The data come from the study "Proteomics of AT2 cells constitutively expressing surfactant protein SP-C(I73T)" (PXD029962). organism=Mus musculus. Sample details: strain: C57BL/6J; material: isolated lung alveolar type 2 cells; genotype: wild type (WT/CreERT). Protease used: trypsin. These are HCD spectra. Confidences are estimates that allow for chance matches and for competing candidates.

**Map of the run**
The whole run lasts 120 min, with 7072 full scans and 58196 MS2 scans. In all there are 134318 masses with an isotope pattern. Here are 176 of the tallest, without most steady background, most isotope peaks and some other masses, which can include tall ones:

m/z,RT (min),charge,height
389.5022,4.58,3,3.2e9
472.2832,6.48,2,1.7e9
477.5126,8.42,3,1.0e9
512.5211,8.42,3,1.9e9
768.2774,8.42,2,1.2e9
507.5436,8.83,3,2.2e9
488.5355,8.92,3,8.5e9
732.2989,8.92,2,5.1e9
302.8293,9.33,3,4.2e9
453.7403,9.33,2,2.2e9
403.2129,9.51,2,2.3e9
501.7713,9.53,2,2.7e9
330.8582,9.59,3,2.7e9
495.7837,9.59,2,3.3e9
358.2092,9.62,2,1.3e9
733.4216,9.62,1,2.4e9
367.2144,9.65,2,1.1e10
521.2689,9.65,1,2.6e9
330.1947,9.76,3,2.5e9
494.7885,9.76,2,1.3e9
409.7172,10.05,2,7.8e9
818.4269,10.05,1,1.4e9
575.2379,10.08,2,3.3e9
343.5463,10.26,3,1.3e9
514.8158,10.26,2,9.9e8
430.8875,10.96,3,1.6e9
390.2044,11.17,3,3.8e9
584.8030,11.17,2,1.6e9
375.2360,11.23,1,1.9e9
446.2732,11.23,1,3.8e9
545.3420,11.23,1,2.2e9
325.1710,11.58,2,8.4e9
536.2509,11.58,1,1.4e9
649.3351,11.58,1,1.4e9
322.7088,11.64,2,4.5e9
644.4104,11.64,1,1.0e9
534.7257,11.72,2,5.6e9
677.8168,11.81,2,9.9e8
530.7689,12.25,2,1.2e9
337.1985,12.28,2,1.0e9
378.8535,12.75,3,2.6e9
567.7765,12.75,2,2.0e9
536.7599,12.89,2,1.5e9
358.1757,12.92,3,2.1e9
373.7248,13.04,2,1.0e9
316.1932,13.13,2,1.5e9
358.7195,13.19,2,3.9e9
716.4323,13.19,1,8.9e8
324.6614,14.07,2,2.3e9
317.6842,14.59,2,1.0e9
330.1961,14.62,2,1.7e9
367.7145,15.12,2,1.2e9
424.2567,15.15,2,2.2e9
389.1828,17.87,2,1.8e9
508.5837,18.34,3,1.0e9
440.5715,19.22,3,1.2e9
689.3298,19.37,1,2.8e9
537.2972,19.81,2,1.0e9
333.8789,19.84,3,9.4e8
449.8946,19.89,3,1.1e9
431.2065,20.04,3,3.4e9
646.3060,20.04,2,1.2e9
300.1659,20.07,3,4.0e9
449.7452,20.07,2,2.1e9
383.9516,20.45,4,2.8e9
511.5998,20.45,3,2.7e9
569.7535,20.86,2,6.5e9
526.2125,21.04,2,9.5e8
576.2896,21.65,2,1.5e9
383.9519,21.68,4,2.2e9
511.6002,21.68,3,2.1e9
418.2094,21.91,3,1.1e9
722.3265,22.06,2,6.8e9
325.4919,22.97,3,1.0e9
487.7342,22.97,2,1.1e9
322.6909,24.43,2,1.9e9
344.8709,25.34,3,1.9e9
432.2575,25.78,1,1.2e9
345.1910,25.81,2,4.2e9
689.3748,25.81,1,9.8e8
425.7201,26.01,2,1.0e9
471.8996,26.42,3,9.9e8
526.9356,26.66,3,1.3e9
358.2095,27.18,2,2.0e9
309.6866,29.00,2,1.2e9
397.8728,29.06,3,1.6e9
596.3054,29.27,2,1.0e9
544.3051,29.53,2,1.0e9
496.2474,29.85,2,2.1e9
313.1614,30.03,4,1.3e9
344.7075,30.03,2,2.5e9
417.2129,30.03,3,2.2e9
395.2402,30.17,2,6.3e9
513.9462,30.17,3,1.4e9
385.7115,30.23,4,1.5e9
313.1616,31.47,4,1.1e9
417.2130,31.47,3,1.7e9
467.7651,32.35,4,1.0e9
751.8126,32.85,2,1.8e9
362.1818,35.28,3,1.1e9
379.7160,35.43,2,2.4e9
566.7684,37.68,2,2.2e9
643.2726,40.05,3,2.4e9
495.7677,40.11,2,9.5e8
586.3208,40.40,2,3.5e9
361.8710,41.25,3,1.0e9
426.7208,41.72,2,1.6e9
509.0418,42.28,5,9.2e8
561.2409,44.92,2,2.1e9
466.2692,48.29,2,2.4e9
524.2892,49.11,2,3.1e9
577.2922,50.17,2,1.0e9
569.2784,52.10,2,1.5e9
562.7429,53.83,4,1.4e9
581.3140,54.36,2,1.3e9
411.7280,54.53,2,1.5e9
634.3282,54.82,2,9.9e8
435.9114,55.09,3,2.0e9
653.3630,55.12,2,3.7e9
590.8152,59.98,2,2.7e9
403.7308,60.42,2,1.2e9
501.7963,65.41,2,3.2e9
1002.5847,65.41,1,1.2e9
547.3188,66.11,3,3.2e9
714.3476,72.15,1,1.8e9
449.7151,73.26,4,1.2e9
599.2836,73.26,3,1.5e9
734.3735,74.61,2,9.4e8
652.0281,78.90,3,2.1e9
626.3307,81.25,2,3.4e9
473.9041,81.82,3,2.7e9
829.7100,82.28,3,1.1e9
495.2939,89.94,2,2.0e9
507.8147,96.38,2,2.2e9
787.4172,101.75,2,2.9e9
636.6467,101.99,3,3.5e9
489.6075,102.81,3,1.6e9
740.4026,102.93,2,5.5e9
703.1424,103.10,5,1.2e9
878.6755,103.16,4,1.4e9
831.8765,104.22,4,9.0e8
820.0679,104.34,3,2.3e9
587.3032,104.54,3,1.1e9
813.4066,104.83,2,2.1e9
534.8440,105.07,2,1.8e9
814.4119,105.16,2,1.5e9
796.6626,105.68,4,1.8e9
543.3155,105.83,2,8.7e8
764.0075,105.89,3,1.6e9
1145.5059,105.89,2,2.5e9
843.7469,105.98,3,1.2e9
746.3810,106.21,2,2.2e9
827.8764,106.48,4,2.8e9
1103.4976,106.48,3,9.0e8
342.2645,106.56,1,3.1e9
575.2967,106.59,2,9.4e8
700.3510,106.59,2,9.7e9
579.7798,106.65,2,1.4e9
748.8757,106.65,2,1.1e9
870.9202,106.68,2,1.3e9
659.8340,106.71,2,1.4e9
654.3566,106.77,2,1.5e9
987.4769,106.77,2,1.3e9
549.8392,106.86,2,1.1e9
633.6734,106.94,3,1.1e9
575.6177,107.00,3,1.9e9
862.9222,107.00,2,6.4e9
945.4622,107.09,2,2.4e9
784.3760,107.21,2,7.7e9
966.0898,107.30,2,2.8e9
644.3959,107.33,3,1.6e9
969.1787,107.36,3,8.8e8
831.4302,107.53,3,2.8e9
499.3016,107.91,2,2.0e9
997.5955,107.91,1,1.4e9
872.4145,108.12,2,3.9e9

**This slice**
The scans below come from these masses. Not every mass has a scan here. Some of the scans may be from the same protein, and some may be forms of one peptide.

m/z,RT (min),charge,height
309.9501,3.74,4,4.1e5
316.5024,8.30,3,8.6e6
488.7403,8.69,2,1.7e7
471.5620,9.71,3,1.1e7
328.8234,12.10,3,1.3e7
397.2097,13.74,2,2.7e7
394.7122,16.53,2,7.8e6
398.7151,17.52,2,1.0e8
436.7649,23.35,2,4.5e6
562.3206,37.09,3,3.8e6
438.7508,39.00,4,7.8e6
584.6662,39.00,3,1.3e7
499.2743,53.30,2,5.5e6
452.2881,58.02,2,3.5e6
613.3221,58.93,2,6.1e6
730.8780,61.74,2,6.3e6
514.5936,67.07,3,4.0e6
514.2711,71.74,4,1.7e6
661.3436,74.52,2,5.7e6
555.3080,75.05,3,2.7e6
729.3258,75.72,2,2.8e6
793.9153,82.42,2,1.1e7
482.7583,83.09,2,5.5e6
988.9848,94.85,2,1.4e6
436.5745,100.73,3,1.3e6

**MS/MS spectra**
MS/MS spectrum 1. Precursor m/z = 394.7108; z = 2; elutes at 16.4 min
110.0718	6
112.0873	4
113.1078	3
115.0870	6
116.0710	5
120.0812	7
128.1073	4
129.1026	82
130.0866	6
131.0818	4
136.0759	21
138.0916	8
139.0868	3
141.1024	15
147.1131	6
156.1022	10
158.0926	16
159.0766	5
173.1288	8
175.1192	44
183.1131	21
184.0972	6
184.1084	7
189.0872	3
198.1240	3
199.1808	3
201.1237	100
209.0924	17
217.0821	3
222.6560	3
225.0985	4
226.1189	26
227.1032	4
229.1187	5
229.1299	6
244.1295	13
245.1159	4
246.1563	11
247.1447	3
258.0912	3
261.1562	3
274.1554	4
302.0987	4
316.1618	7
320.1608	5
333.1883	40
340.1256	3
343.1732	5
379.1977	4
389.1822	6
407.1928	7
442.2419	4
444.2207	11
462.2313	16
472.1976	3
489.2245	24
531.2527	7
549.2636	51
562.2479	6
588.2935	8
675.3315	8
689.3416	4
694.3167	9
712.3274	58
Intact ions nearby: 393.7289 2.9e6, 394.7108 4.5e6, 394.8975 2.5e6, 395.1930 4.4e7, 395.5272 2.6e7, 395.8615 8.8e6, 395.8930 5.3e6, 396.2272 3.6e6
Fragment assignments: 175.12 y1 | 489.22 y4 | 245.12 y4²⁺ | 588.29 y5 | 689.34 y6 | 201.12 b2 | 158.09 y1-NH3 | 472.20 y4-NH3 | 183.11 b2-H2O | 173.13 a2 | 112.09 imm(R-NH3)
Interpretation: VTVPC(cam)GR, 0.95
From: Nuclear transcription factor, X-box binding-like 1 (Nfxl1, E9Q8I7)
Looks chimeric with: DLDKYSESAR, 3+, precursor 395.19. Ions: 229.12 b2 | 246.16 y2 | 333.19 y3 | 462.23 y4 | 549.26 y5 | 712.33 y6

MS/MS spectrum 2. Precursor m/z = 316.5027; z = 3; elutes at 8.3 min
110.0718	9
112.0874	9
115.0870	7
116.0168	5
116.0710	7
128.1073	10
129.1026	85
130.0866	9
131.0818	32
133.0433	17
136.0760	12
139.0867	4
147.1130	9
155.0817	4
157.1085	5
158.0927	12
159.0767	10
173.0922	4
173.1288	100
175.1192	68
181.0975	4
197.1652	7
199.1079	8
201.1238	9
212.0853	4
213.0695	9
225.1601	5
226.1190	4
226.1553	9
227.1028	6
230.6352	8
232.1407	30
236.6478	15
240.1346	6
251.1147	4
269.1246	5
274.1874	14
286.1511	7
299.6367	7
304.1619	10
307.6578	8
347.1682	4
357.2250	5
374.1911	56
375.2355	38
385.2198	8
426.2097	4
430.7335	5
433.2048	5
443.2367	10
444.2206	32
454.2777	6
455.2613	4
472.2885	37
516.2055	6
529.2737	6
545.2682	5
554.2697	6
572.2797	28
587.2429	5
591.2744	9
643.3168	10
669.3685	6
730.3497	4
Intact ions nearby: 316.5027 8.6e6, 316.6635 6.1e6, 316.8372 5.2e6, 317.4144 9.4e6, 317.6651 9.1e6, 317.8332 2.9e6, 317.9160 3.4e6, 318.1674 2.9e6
Fragment assignments: 175.12 y1 | 304.16 y2 | 230.64 y3²⁺ | 374.19 y6²⁺ | 430.73 y7²⁺ | 201.12 b2 | 157.11 y1-H2O | 158.09 y1-NH3 | 286.15 y2-H2O | 443.24 y3-NH3 | 572.28 y4-NH3 | 643.32 y5-NH3 | 730.35 y6-NH3 | 173.13 a2 | 444.22 SAER internal | 112.09 imm(R-NH3)
Interpretation: SLSAERER, 0.98
From: Cytoplasmic dynein 1 heavy chain 1 (Dync1h1, Q9JHU4)

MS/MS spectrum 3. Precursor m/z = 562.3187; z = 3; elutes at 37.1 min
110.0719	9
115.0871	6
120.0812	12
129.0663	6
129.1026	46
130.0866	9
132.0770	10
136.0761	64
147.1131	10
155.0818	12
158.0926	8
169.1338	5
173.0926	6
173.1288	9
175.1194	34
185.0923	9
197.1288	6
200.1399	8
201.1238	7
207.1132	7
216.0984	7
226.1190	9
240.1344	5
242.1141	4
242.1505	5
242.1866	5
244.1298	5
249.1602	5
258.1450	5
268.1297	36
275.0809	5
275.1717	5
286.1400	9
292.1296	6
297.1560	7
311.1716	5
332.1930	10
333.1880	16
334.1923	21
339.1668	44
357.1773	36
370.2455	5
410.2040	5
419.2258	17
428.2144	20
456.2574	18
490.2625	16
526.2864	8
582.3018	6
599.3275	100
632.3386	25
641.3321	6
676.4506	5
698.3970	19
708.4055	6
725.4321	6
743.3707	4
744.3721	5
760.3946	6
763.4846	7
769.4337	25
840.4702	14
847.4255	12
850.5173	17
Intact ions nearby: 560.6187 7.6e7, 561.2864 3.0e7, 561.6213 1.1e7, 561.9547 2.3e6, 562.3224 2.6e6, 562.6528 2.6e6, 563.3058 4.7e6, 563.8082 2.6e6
Fragment assignments: 147.11 y1 | 275.17 y3 | 332.19 y4 | 419.23 y5 | 490.26 y6 | 632.34 y8 | 760.39 y9 | 847.43 y10 | 242.19 b2 | 370.25 b3 | 725.43 b6 | 129.10 y1-H2O | 130.09 y1-NH3 | 200.14 y2-H2O | 201.12 y2-NH3 | 258.15 y3-NH3 | 743.37 y9-NH3 | 708.41 b6-NH3
Interpretation: IKQLQNISQAAASGGAK, 0.99
From: Cytoplasmic dynein 1 heavy chain 1 (Dync1h1, Q9JHU4)

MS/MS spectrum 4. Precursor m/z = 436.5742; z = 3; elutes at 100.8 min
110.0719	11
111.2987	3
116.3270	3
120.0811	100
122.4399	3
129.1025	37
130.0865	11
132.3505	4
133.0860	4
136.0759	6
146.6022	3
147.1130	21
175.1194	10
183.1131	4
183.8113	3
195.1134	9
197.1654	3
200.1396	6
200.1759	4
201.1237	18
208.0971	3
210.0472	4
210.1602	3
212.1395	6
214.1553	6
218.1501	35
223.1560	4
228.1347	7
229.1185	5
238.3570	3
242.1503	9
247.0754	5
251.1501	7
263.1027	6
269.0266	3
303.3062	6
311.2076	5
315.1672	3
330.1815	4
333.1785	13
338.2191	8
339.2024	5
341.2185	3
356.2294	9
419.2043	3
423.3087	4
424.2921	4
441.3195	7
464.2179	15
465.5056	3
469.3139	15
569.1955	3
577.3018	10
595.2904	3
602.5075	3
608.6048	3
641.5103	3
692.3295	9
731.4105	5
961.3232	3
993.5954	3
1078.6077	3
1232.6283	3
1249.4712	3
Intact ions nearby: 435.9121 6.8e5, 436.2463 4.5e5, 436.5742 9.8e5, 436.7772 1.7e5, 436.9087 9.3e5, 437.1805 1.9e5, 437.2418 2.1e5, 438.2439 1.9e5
Fragment assignments: 147.11 y1 | 218.15 y2 | 333.18 y3 | 464.22 y4 | 577.30 y5 | 692.33 y6 | 356.23 b3 | 469.31 b4 | 731.41 b6 | 129.10 y1-H2O | 130.09 y1-NH3 | 200.14 y2-H2O | 201.12 y2-NH3 | 315.17 y3-H2O | 210.16 b2-H2O | 338.22 b3-H2O | 339.20 b3-NH3 | 200.18 a2 | 441.32 a4 | 214.16 QI-CO internal | 228.13 VQ internal | 229.12 DL internal | 242.15 QI internal | 247.08 MD internal | 263.10 FD internal | 341.22 VQI internal | 120.08 imm(F)
Interpretation: KVQIFDLMDAK, 0.99
From: Serine/threonine-protein kinase Nek7 (Nek7, Q9ES74)

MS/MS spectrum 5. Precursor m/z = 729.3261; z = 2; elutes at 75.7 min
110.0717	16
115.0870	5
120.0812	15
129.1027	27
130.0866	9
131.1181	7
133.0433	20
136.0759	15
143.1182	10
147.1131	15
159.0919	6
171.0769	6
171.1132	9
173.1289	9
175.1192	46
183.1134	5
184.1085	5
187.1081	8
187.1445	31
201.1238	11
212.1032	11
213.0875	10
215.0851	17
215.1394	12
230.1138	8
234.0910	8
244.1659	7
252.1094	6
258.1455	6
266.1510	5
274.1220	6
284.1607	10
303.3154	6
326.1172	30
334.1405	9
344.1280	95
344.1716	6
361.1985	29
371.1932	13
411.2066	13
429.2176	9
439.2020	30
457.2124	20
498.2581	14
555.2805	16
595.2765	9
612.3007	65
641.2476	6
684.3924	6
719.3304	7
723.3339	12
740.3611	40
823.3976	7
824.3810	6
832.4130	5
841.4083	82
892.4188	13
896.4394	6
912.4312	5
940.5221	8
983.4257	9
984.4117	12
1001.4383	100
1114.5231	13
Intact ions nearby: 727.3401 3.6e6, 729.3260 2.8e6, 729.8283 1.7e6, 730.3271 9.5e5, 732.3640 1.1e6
Fragment assignments: 175.12 y1 | 361.20 y2 | 498.26 y3 | 555.28 y4 | 612.30 y5 | 740.36 y6 | 841.41 y7 | 1001.44 y8 | 1114.52 y9 | 344.13 b3 | 457.21 b4 | 344.17 y2-NH3 | 595.28 y5-NH3 | 723.33 y6-NH3 | 823.40 y7-H2O | 824.38 y7-NH3 | 983.43 y8-H2O | 984.41 y8-NH3 | 326.12 b3-H2O | 439.20 b4-H2O | 215.09 a2 | 429.22 a4 | 173.13 VT-CO internal | 183.11 VT-H2O internal | 187.14 TL-CO internal | 201.12 VT internal | 212.10 TQ-H2O internal | 215.14 TL internal | 230.11 TQ internal | 252.11 GGH internal | 274.12 LC(cam) internal | 110.07 imm(H) | 133.04 imm(C(cam)) | 159.09 imm(W)
Interpretation: C(pyrocam)VTLC(cam)TQGGHWR, 0.70; something else, 0.30
From: Bone marrow proteoglycan (Prg2, Q61878), if the peptide is right

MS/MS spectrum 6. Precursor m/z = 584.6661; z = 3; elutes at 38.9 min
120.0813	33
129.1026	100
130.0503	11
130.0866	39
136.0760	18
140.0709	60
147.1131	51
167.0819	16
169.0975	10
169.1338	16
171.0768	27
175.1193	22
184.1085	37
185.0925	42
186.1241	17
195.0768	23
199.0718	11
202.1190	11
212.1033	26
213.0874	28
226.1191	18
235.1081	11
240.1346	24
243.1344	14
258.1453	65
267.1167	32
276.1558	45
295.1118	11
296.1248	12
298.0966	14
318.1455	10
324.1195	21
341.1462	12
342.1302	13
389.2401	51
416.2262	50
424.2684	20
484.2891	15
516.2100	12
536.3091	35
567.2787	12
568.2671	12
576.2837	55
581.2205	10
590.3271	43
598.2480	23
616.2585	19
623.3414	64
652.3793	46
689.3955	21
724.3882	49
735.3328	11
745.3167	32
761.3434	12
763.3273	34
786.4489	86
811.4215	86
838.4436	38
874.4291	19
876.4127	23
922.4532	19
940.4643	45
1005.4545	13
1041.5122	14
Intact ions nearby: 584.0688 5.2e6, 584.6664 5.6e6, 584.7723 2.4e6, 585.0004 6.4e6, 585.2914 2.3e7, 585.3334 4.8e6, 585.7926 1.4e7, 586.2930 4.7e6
Fragment assignments: 175.12 y1 | 590.33 y5 | 689.40 y6 | 786.45 y7 | 424.27 b4 | 652.38 b6 | 838.44 b8 | 724.39 b14-NH3²⁺
Interpretation: RAPVIDADKPVSSQLR, 0.90
From: Cytoplasmic dynein 1 heavy chain 1 (Dync1h1, Q9JHU4)
Looks chimeric with: QTESTSFLEK, 2+, precursor 585.29. Ions: 147.11 y1 | 276.16 y2 | 389.24 y3 | 536.31 y4 | 623.34 y5 | 811.42 y7 | 940.46 y8 | 1041.51 y9

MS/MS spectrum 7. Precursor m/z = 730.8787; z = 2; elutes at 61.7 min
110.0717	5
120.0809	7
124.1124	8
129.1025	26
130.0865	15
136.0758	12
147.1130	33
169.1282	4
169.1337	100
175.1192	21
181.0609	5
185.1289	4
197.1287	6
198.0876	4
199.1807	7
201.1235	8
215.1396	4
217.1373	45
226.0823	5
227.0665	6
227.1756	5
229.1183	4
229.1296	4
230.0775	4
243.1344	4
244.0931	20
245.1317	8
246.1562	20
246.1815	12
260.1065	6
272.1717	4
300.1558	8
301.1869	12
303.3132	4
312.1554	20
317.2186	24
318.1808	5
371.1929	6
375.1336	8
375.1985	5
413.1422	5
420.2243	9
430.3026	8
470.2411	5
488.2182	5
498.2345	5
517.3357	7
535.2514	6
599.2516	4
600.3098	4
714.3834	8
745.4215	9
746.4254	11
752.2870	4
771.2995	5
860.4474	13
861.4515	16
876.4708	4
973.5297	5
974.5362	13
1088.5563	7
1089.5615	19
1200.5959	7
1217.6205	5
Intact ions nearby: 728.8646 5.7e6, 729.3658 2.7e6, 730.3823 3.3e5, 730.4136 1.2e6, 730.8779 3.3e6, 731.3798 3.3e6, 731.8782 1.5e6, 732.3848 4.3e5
Fragment assignments: 147.11 y1 | 246.18 y2 | 317.22 y3 | 430.30 y4 | 517.34 y5 | 745.42 y7 | 860.45 y8 | 973.53 y9 | 1088.56 y10 | 245.13 b2 | 488.22 b4 | 129.10 y1-H2O | 130.09 y1-NH3 | 217.14 a2 | 375.13 MQD internal
Interpretation: LMQDLDNNSIAVK, 0.99
From: Pericentriolar material 1 protein (Pcm1, Q9R0L6)

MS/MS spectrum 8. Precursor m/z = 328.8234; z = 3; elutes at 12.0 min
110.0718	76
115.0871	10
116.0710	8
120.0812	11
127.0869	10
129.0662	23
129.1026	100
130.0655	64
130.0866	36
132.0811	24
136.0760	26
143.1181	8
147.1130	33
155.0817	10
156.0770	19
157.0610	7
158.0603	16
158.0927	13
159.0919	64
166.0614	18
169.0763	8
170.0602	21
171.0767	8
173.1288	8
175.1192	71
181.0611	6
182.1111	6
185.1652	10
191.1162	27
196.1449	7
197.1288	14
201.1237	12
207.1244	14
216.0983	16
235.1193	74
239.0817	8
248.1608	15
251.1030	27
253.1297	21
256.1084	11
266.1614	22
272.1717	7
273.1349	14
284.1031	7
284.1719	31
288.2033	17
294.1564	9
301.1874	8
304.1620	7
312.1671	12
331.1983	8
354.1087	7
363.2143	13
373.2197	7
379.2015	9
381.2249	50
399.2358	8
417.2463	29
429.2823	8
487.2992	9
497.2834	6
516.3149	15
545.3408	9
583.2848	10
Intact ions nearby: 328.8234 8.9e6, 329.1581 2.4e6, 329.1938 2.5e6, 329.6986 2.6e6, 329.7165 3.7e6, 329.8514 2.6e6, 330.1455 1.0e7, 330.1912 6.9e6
Fragment assignments: 147.11 y1 | 284.17 y2 | 381.22 y3 | 191.12 y3²⁺ | 583.28 y5 | 216.10 b2 | 129.10 y1-H2O | 130.09 y1-NH3 | 266.16 y2-H2O | 363.21 y3-H2O | 110.07 imm(H) | 159.09 imm(W)
Interpretation: TNWSDPHK, 0.98
From: L-xylulose reductase (Dcxr, Q91X52)

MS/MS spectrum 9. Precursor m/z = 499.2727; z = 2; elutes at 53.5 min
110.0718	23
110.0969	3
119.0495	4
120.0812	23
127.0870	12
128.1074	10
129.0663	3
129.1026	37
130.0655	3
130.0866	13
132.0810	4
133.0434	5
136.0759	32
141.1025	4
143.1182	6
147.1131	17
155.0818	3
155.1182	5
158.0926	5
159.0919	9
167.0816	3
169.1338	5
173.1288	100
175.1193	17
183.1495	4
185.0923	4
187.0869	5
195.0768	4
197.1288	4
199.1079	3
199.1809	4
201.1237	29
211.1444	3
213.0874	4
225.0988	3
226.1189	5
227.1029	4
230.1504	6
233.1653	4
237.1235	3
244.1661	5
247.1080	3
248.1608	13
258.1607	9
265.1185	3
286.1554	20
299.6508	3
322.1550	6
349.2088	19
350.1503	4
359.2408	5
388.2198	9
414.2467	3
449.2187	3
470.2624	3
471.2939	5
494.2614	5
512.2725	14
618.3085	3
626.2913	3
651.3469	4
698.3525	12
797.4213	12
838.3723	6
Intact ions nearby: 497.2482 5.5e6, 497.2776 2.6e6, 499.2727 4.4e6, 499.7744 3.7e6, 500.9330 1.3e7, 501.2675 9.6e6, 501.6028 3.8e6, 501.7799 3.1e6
Fragment assignments: 147.11 y1 | 248.16 y2 | 349.21 y3 | 512.27 y4 | 698.35 y5 | 797.42 y6 | 201.12 b2 | 129.10 y1-H2O | 130.09 y1-NH3 | 230.15 y2-H2O | 494.26 y4-H2O | 173.13 a2 | 237.12 YT-CO internal | 247.11 YT-H2O internal | 258.16 VW-CO internal | 265.12 YT internal | 286.16 VW internal | 322.16 WY-CO internal | 350.15 WY internal | 449.22 VWY internal | 136.08 imm(Y) | 159.09 imm(W)
Interpretation: TVVWYTTK, 0.99
From: Tissue alpha-L-fucosidase (Fuca1, Q99LJ1)

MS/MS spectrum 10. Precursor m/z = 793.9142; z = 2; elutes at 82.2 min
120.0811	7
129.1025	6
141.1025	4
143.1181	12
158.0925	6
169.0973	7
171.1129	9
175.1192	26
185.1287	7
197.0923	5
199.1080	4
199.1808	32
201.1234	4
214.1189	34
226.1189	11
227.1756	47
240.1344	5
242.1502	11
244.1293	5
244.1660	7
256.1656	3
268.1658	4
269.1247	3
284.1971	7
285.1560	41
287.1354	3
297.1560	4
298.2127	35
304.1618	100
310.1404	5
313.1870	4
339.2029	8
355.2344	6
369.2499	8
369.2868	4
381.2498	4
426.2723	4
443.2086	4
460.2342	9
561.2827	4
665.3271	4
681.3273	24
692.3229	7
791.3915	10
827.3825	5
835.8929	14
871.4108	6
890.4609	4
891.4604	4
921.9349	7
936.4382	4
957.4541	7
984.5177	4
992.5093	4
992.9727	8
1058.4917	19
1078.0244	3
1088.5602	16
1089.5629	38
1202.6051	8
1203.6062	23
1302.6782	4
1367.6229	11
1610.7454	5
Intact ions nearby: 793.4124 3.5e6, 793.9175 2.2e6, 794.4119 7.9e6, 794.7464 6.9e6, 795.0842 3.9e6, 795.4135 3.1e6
Fragment assignments: 175.12 y1 | 460.23 y4 | 561.28 y5 | 692.32 y6 | 791.39 y7 | 890.46 y8 | 1088.56 y10 | 1202.61 y11 | 214.12 b2 | 285.16 b3 | 158.09 y1-NH3 | 443.21 y4-NH3 | 197.09 b2-NH3 | 891.46 y8+i | 1089.56 y10+i | 1203.61 y11+i
Interpretation: VNAVNPTVVMTPMGR selected as M+1, 0.60; VNAVN(deam)PTVVMTPMGR, 0.25; something else, 0.15
From: L-xylulose reductase (Dcxr, Q91X52)

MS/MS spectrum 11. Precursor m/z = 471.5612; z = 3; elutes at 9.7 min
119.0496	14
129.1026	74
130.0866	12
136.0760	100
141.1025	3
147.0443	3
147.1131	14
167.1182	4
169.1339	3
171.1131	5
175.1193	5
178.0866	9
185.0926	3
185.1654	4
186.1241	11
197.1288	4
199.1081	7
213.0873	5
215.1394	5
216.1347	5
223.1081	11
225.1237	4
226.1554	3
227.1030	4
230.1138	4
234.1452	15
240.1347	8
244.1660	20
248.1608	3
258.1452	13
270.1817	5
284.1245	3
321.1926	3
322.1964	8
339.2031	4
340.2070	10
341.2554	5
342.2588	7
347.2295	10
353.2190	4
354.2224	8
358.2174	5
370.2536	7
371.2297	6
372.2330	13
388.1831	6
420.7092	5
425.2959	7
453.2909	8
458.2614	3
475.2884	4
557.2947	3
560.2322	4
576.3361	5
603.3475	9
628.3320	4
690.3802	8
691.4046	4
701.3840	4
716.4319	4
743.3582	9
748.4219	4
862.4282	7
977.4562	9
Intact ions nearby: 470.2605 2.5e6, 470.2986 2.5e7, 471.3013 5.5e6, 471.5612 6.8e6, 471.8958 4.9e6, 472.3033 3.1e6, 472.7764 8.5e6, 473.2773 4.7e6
Fragment assignments: 147.11 y1 | 234.15 y2 | 347.23 y3 | 475.29 y4 | 576.34 y5 | 690.38 y6 | 862.43 y8 | 977.46 y9 | 129.10 y1-H2O | 130.09 y1-NH3 | 216.13 y2-H2O | 458.26 y4-NH3 | 223.11 a2 | 388.18 SGKD internal | 136.08 imm(Y)
Interpretation: YSGKDGN(deam)NTQLSK, 0.90; YSGKDGNN(deam)TQLSK, 0.05
From: Protein S100-A11 (S100a11, P50543)

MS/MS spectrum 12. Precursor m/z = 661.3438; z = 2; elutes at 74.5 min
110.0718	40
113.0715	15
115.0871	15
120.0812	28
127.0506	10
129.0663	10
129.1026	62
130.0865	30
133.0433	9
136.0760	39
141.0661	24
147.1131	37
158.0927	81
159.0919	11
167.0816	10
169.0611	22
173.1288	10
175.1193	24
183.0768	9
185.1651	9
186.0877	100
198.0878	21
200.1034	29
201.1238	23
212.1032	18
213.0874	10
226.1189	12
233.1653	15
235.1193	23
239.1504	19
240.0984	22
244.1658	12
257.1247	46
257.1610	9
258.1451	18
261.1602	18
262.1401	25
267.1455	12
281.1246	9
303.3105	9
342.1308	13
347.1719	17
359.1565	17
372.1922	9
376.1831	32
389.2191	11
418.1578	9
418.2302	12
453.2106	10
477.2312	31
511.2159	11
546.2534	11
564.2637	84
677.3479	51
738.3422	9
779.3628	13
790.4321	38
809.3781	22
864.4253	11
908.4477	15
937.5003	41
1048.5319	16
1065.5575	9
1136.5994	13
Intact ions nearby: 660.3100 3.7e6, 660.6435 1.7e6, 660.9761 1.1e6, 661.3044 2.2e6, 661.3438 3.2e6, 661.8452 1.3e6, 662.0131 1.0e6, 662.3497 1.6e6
Fragment assignments: 147.11 y1 | 262.14 y2 | 376.18 y3 | 477.23 y4 | 564.26 y5 | 677.35 y6 | 790.43 y7 | 937.50 y8 | 1065.56 y9 | 1136.60 y10 | 186.09 b2 | 257.12 b3 | 129.10 y1-H2O | 130.09 y1-NH3 | 359.16 y3-NH3 | 546.25 y5-H2O | 1048.53 y9-NH3 | 169.06 b2-NH3 | 240.10 b3-NH3 | 158.09 a2 | 173.13 LS-CO internal | 200.10 AQ internal | 201.12 LS internal | 233.17 FL-CO internal | 261.16 FL internal | 347.17 AQF internal | 389.22 QFL internal | 418.16 STND internal | 120.08 imm(F)
Interpretation: NAAQFLLSTNDK, 0.99
From: Serine/threonine-protein phosphatase 2A 55 kDa regulatory subunit B alpha isoform (Ppp2r2a, Q6P1F6)

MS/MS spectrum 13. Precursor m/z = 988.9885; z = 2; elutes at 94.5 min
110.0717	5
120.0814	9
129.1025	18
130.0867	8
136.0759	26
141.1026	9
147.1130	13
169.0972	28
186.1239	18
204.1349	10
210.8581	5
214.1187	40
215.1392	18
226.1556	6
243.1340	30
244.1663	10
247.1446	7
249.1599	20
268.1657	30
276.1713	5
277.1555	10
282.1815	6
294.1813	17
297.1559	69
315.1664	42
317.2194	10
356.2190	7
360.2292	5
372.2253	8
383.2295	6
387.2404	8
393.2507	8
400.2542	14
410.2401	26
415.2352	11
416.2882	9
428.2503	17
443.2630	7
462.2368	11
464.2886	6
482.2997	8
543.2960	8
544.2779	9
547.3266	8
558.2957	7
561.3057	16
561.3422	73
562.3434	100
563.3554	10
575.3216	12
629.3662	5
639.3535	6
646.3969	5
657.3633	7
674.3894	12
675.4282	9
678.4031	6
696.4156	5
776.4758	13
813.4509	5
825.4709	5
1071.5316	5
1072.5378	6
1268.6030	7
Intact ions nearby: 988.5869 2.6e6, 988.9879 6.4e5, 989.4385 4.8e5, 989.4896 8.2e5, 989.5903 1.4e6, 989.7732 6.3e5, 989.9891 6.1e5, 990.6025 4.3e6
Fragment assignments: 147.11 y1 | 244.17 y2 | 372.23 y4 | 443.26 y5 | 813.45 y9 | 1071.53 y11 | 243.13 b2 | 356.22 b3 | 129.10 y1-H2O | 130.09 y1-NH3 | 226.16 y2-H2O | 558.30 b5-H2O | 215.14 a2 | 136.08 imm(Y) | 1072.54 y11+i
Interpretation: LELYGAC(cam)VEEEGALAGAPK, 0.90
From: Rhotekin (Rtkn, Q8C6B2)

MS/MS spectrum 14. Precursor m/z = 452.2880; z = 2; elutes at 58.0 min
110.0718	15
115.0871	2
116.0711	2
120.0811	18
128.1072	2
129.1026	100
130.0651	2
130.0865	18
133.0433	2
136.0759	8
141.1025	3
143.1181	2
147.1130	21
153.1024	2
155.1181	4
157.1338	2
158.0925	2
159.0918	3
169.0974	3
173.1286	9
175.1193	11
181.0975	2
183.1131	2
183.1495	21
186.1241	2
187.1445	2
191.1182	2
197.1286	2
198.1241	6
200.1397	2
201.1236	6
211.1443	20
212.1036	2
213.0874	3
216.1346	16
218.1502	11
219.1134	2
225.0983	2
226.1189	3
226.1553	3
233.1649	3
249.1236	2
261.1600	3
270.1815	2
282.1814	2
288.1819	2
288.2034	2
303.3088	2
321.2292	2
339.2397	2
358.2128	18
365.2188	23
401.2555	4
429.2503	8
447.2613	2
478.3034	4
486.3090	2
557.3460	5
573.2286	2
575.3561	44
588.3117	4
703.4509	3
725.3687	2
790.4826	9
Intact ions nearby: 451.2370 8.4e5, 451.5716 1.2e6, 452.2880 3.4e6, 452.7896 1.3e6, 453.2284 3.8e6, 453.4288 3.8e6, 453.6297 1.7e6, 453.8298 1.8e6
Fragment assignments: none made
Interpretation: unidentified

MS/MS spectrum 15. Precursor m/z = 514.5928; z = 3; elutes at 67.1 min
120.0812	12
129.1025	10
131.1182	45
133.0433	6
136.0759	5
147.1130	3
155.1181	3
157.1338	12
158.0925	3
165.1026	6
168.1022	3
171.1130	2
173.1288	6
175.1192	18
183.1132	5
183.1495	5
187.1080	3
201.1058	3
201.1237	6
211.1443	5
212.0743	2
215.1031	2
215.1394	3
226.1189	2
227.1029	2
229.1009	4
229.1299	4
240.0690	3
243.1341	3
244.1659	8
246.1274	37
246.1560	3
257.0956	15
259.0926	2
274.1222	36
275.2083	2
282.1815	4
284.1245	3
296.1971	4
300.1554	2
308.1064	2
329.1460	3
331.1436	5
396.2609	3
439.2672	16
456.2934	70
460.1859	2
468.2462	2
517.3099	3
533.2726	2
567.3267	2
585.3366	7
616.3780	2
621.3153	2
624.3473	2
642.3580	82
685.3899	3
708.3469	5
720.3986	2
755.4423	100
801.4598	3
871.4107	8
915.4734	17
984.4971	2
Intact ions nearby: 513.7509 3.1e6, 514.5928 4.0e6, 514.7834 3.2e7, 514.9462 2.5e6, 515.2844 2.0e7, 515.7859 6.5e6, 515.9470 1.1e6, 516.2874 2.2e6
Fragment assignments: 175.12 y1 | 621.32 y5 | 708.35 y6 | 871.41 y7 | 984.50 y8 | 187.11 b2 | 158.09 y1-NH3 | 282.18 b3-H2O | 133.04 imm(C(cam)) | 136.08 imm(Y)
Interpretation: VSLEEIYSGC(cam)TKR, 0.80; something else, 0.20
From: DnaJ homolog subfamily B member 4 (Dnajb4, Q9D832), if the peptide is right
Looks chimeric with: LC(cam)LGEPLAR, 2+, precursor 514.78. Ions: 246.16 y2 | 274.12 b2 | 456.29 y4 | 585.34 y5 | 642.36 y6 | 755.44 y7 | 915.47 y8

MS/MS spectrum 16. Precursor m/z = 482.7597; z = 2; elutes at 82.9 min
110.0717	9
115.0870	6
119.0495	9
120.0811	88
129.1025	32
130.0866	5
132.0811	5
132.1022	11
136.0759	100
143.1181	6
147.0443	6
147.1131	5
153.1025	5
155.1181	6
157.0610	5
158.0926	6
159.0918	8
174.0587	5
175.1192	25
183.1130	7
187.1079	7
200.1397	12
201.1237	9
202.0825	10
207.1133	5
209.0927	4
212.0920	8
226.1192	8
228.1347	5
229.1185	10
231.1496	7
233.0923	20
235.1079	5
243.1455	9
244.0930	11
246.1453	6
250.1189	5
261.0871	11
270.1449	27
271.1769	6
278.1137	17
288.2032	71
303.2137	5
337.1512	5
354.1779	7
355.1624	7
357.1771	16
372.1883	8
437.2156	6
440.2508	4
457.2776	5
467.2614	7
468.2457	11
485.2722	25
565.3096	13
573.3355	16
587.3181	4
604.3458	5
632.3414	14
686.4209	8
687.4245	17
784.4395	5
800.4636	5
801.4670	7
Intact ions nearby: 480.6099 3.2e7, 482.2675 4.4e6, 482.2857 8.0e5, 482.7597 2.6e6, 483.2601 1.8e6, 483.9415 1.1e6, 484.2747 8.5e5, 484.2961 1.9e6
Fragment assignments: 132.10 y1 | 246.15 y2 | 243.15 b2 | 372.19 b3 | 485.27 b4 | 632.34 b5 | 228.13 y2-H2O | 229.12 y2-NH3 | 226.12 b2-NH3 | 354.18 b3-H2O | 355.16 b3-NH3 | 467.26 b4-H2O | 468.25 b4-NH3 | 457.28 a4 | 604.35 a5 | 357.18 NEL internal | 120.08 imm(F)
Interpretation: KNELFSNL, 0.99
From: Na(+)/H(+) exchange regulatory cofactor NHE-RF1 (Nherf1, P70441)

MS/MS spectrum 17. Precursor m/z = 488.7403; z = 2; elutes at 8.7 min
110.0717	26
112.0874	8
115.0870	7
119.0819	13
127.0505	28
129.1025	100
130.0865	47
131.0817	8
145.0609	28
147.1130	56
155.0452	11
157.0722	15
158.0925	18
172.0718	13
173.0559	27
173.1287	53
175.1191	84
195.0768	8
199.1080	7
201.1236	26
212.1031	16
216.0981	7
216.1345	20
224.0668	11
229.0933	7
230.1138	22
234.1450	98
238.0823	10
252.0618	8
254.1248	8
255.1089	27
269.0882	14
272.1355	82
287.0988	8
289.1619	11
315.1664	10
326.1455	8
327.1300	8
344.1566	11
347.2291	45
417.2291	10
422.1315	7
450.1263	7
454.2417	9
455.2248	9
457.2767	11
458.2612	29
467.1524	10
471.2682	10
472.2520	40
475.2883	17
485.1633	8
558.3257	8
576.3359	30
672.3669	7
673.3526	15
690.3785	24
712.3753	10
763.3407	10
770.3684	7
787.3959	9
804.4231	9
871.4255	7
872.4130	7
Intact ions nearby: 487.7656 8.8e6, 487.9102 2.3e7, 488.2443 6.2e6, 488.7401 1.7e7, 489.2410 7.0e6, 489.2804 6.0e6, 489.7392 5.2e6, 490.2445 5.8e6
Against scan 11, this peptide measures about 436.20 Da lighter. Shared peaks include that scan's y1, y2, y3, y4, y5 and y6.
Fragment assignments: 147.11 y1 | 234.15 y2 | 347.23 y3 | 475.29 y4 | 576.34 y5 | 690.38 y6 | 804.42 y7 | 173.06 b2 | 287.10 b3 | 129.10 y1-H2O | 130.09 y1-NH3 | 216.13 y2-H2O | 457.28 y4-H2O | 458.26 y4-NH3 | 558.33 y5-H2O | 672.37 y6-H2O | 673.35 y6-NH3 | 787.40 y7-NH3 | 155.05 b2-H2O | 269.09 b3-H2O | 485.16 b5-NH3 | 145.06 a2 | 326.15 NTQ-H2O internal | 344.16 NTQ internal
Interpretation: DGNNTQLSK, 0.99
From: Protein S100-A11 (S100a11, P50543)

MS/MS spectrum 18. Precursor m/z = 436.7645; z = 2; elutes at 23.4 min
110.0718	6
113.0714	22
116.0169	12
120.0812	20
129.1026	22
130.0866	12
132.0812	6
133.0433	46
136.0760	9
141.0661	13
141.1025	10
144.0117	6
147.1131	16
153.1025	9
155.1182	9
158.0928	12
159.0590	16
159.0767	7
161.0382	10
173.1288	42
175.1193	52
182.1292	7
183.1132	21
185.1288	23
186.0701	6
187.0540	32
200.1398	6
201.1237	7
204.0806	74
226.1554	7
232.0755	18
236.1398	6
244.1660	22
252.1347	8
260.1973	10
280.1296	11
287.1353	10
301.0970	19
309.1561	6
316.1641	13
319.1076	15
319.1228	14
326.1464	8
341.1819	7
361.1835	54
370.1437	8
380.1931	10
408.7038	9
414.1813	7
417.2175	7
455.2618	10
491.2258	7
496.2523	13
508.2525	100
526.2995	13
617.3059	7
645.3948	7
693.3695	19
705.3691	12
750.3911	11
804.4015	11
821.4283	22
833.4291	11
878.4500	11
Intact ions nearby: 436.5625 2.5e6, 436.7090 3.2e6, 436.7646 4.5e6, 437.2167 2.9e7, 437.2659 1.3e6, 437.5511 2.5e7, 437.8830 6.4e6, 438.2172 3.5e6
Fragment assignments: 147.11 y1 | 260.20 y2 | 645.39 y6 | 129.10 y1-H2O | 130.09 y1-NH3 | 496.25 b5-H2O | 200.14 a2
Interpretation: QVTNAVLK, 0.90
From: Cullin-1 (Cul1, Q9WTX6)

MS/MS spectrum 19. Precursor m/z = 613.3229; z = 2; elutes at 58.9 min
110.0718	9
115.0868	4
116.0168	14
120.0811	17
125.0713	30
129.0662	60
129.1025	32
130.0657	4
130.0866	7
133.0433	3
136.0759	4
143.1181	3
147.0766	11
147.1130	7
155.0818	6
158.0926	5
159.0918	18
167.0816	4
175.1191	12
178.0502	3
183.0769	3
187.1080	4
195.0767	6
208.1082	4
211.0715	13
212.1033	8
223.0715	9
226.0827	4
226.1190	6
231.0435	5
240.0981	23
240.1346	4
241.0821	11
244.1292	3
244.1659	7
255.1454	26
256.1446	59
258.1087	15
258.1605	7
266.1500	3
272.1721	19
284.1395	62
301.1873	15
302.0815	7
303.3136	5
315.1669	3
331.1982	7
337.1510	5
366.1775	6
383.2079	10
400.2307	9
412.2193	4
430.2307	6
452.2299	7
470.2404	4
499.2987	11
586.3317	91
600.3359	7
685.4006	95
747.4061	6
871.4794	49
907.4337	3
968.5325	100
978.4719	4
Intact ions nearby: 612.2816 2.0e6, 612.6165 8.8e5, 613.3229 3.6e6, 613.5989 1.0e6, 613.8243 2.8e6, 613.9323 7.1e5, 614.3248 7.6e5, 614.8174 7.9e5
Fragment assignments: 175.12 y1 | 272.17 y2 | 400.23 y3 | 499.30 y4 | 586.33 y5 | 685.40 y6 | 871.48 y7 | 968.53 y8 | 258.11 b2 | 158.09 y1-NH3 | 255.15 y2-NH3 | 383.21 y3-NH3 | 240.10 b2-H2O | 241.08 b2-NH3 | 337.15 b3-H2O | 187.11 VS internal | 226.12 QP internal | 256.14 PW-CO internal | 284.14 PW internal | 315.17 SVQ internal | 412.22 SVQP internal | 470.24 PWVS internal | 159.09 imm(W)
Interpretation: EQPWVSVQPR, 0.99
From: Cytoplasmic dynein 1 heavy chain 1 (Dync1h1, Q9JHU4)

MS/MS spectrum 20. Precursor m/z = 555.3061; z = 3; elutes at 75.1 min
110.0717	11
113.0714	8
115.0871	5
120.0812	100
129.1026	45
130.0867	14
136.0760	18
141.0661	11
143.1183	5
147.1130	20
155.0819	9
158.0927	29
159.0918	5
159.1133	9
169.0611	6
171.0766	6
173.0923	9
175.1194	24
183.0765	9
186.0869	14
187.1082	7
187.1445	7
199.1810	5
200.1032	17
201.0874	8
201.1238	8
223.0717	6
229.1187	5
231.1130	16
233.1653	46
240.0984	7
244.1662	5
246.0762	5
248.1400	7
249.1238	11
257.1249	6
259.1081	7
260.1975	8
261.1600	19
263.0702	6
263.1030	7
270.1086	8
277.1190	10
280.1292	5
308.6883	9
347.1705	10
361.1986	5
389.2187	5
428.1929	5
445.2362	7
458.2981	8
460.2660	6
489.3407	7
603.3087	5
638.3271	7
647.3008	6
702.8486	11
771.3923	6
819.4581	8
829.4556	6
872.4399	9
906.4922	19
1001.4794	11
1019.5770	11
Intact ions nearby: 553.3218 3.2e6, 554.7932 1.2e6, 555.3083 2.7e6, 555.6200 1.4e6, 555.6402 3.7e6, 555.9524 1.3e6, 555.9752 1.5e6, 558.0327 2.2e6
Relative to scan 12, the neutral mass is about 342.22 Da heavier. Shared peaks include that scan's b2, b3 and y1. Shifted by that mass: that scan's y4 to 819.46 (y7 here), y5 to 906.49 (y8 here), y6 to 1019.58 (y9 here).
Fragment assignments: 147.11 y1 | 260.20 y2 | 489.34 y4 | 819.46 y7 | 906.49 y8 | 1019.58 y9 | 186.09 b2 | 257.12 b3 | 129.10 y1-H2O | 130.09 y1-NH3 | 445.24 y8-NH3²⁺ | 169.06 b2-NH3 | 240.10 b3-NH3 | 158.09 a2 | 347.17 AQF internal | 389.22 QFL internal | 120.08 imm(F)
Interpretation: NAAQFLLSTNDKTIK, 0.99
From: Serine/threonine-protein phosphatase 2A 55 kDa regulatory subunit B alpha isoform (Ppp2r2a, Q6P1F6)

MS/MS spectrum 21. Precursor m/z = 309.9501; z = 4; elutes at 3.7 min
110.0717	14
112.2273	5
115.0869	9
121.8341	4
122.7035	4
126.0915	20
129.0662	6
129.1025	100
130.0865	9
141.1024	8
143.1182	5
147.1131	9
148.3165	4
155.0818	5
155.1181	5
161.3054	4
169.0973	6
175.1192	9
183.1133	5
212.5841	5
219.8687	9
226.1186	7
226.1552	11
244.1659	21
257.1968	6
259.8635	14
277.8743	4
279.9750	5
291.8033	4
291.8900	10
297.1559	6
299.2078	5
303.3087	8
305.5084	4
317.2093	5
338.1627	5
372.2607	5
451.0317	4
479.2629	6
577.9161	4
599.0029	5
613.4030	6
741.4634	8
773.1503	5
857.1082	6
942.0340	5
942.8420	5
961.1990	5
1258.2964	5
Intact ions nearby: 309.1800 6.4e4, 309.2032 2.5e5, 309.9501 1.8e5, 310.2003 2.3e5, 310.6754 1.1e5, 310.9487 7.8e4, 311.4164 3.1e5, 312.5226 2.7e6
Fragment assignments: none made
Interpretation: no reliable match

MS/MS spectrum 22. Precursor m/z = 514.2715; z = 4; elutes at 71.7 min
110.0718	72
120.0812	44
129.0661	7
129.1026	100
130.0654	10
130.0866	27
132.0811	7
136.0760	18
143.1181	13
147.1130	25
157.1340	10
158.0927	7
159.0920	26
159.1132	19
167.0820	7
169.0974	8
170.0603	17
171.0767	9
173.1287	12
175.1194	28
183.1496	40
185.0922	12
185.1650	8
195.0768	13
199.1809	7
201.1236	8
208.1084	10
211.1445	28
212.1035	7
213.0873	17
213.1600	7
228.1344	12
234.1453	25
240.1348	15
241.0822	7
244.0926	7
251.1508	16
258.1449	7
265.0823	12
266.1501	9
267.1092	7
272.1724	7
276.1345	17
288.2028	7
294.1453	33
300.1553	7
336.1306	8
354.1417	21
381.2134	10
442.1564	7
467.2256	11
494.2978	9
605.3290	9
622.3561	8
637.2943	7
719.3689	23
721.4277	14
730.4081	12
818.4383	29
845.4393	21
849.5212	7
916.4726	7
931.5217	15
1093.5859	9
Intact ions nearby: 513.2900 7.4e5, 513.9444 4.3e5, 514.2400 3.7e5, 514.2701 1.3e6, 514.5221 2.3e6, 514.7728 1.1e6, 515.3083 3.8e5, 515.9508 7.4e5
Fragment assignments: 147.11 y1 | 234.15 y2 | 381.21 y3 | 494.30 y4 | 622.36 y5 | 721.43 y6 | 849.52 y7 | 1093.59 y9 | 212.10 b2 | 129.10 y1-H2O | 130.09 y1-NH3 | 605.33 y5-NH3 | 195.08 b2-NH3 | 467.23 b5-H2O | 336.13 SEH-H2O internal | 354.14 SEH internal | 637.29 PSVSEH internal | 110.07 imm(H) | 120.08 imm(F)
Interpretation: NPSVSEHLPDEKVQLFSK, 0.99
From: Pericentriolar material 1 protein (Pcm1, Q9R0L6)

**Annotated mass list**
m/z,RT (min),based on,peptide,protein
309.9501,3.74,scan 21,unknown,-
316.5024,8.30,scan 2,SLSAERER,Dync1h1
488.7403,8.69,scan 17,DGNNTQLSK,S100a11
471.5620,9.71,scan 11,YSGKDGN(deam)NTQLSK (site uncertain),S100a11
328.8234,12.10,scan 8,TNWSDPHK,Dcxr
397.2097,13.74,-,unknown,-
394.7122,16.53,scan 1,VTVPC(cam)GR,Nfxl1
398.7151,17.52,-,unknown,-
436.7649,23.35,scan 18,QVTNAVLK,Cul1
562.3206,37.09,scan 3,IKQLQNISQAAASGGAK,Dync1h1
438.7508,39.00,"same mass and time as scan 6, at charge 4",RAPVIDADKPVSSQLR,Dync1h1
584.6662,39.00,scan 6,RAPVIDADKPVSSQLR,Dync1h1
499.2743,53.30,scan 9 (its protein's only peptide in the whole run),TVVWYTTK,Fuca1 (rests on one peptide)
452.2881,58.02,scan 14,unknown,-
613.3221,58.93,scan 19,EQPWVSVQPR,Dync1h1
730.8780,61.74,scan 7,LMQDLDNNSIAVK,Pcm1
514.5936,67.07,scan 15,VSLEEIYSGC(cam)TKR (uncertain),"Dnajb4, if the peptide is right"
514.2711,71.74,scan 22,NPSVSEHLPDEKVQLFSK,Pcm1
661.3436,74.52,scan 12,NAAQFLLSTNDK,Ppp2r2a
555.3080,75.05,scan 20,NAAQFLLSTNDKTIK,Ppp2r2a
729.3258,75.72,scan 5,C(pyrocam)VTLC(cam)TQGGHWR (uncertain),"Prg2, if the peptide is right"
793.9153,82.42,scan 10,VNAVNPTVVMTPMGR selected as M+1 (uncertain),Dcxr
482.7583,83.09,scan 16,KNELFSNL,Nherf1
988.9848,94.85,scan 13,LELYGAC(cam)VEEEGALAGAPK,Rtkn
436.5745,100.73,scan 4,KVQIFDLMDAK,Nek7

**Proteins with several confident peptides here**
- Scans 2, 3, 6 and 19: 4 peptides of Cytoplasmic dynein 1 heavy chain 1 (Dync1h1, Q9JHU4). These scans cover residues 119-134, 1346-1355, 3479-3486 and 4484-4500 of its 4644 residues.
- Scans 7 and 22: 2 peptides of Pericentriolar material 1 protein (Pcm1, Q9R0L6). These scans cover residues 382-399 and 1687-1699 of its 2025 residues.
- Scans 8 and 10: 2 peptides of L-xylulose reductase (Dcxr, Q91X52). These scans cover residues 174-196 of its 244 residues.
- Scans 11 and 17: 2 peptides of Protein S100-A11 (S100a11, P50543). These scans cover residues 19-31 of its 98 residues.
- Scans 12 and 20: 2 peptides of Serine/threonine-protein phosphatase 2A 55 kDa regulatory subunit B alpha isoform (Ppp2r2a, Q6P1F6). These scans cover residues 106-120 of its 447 residues.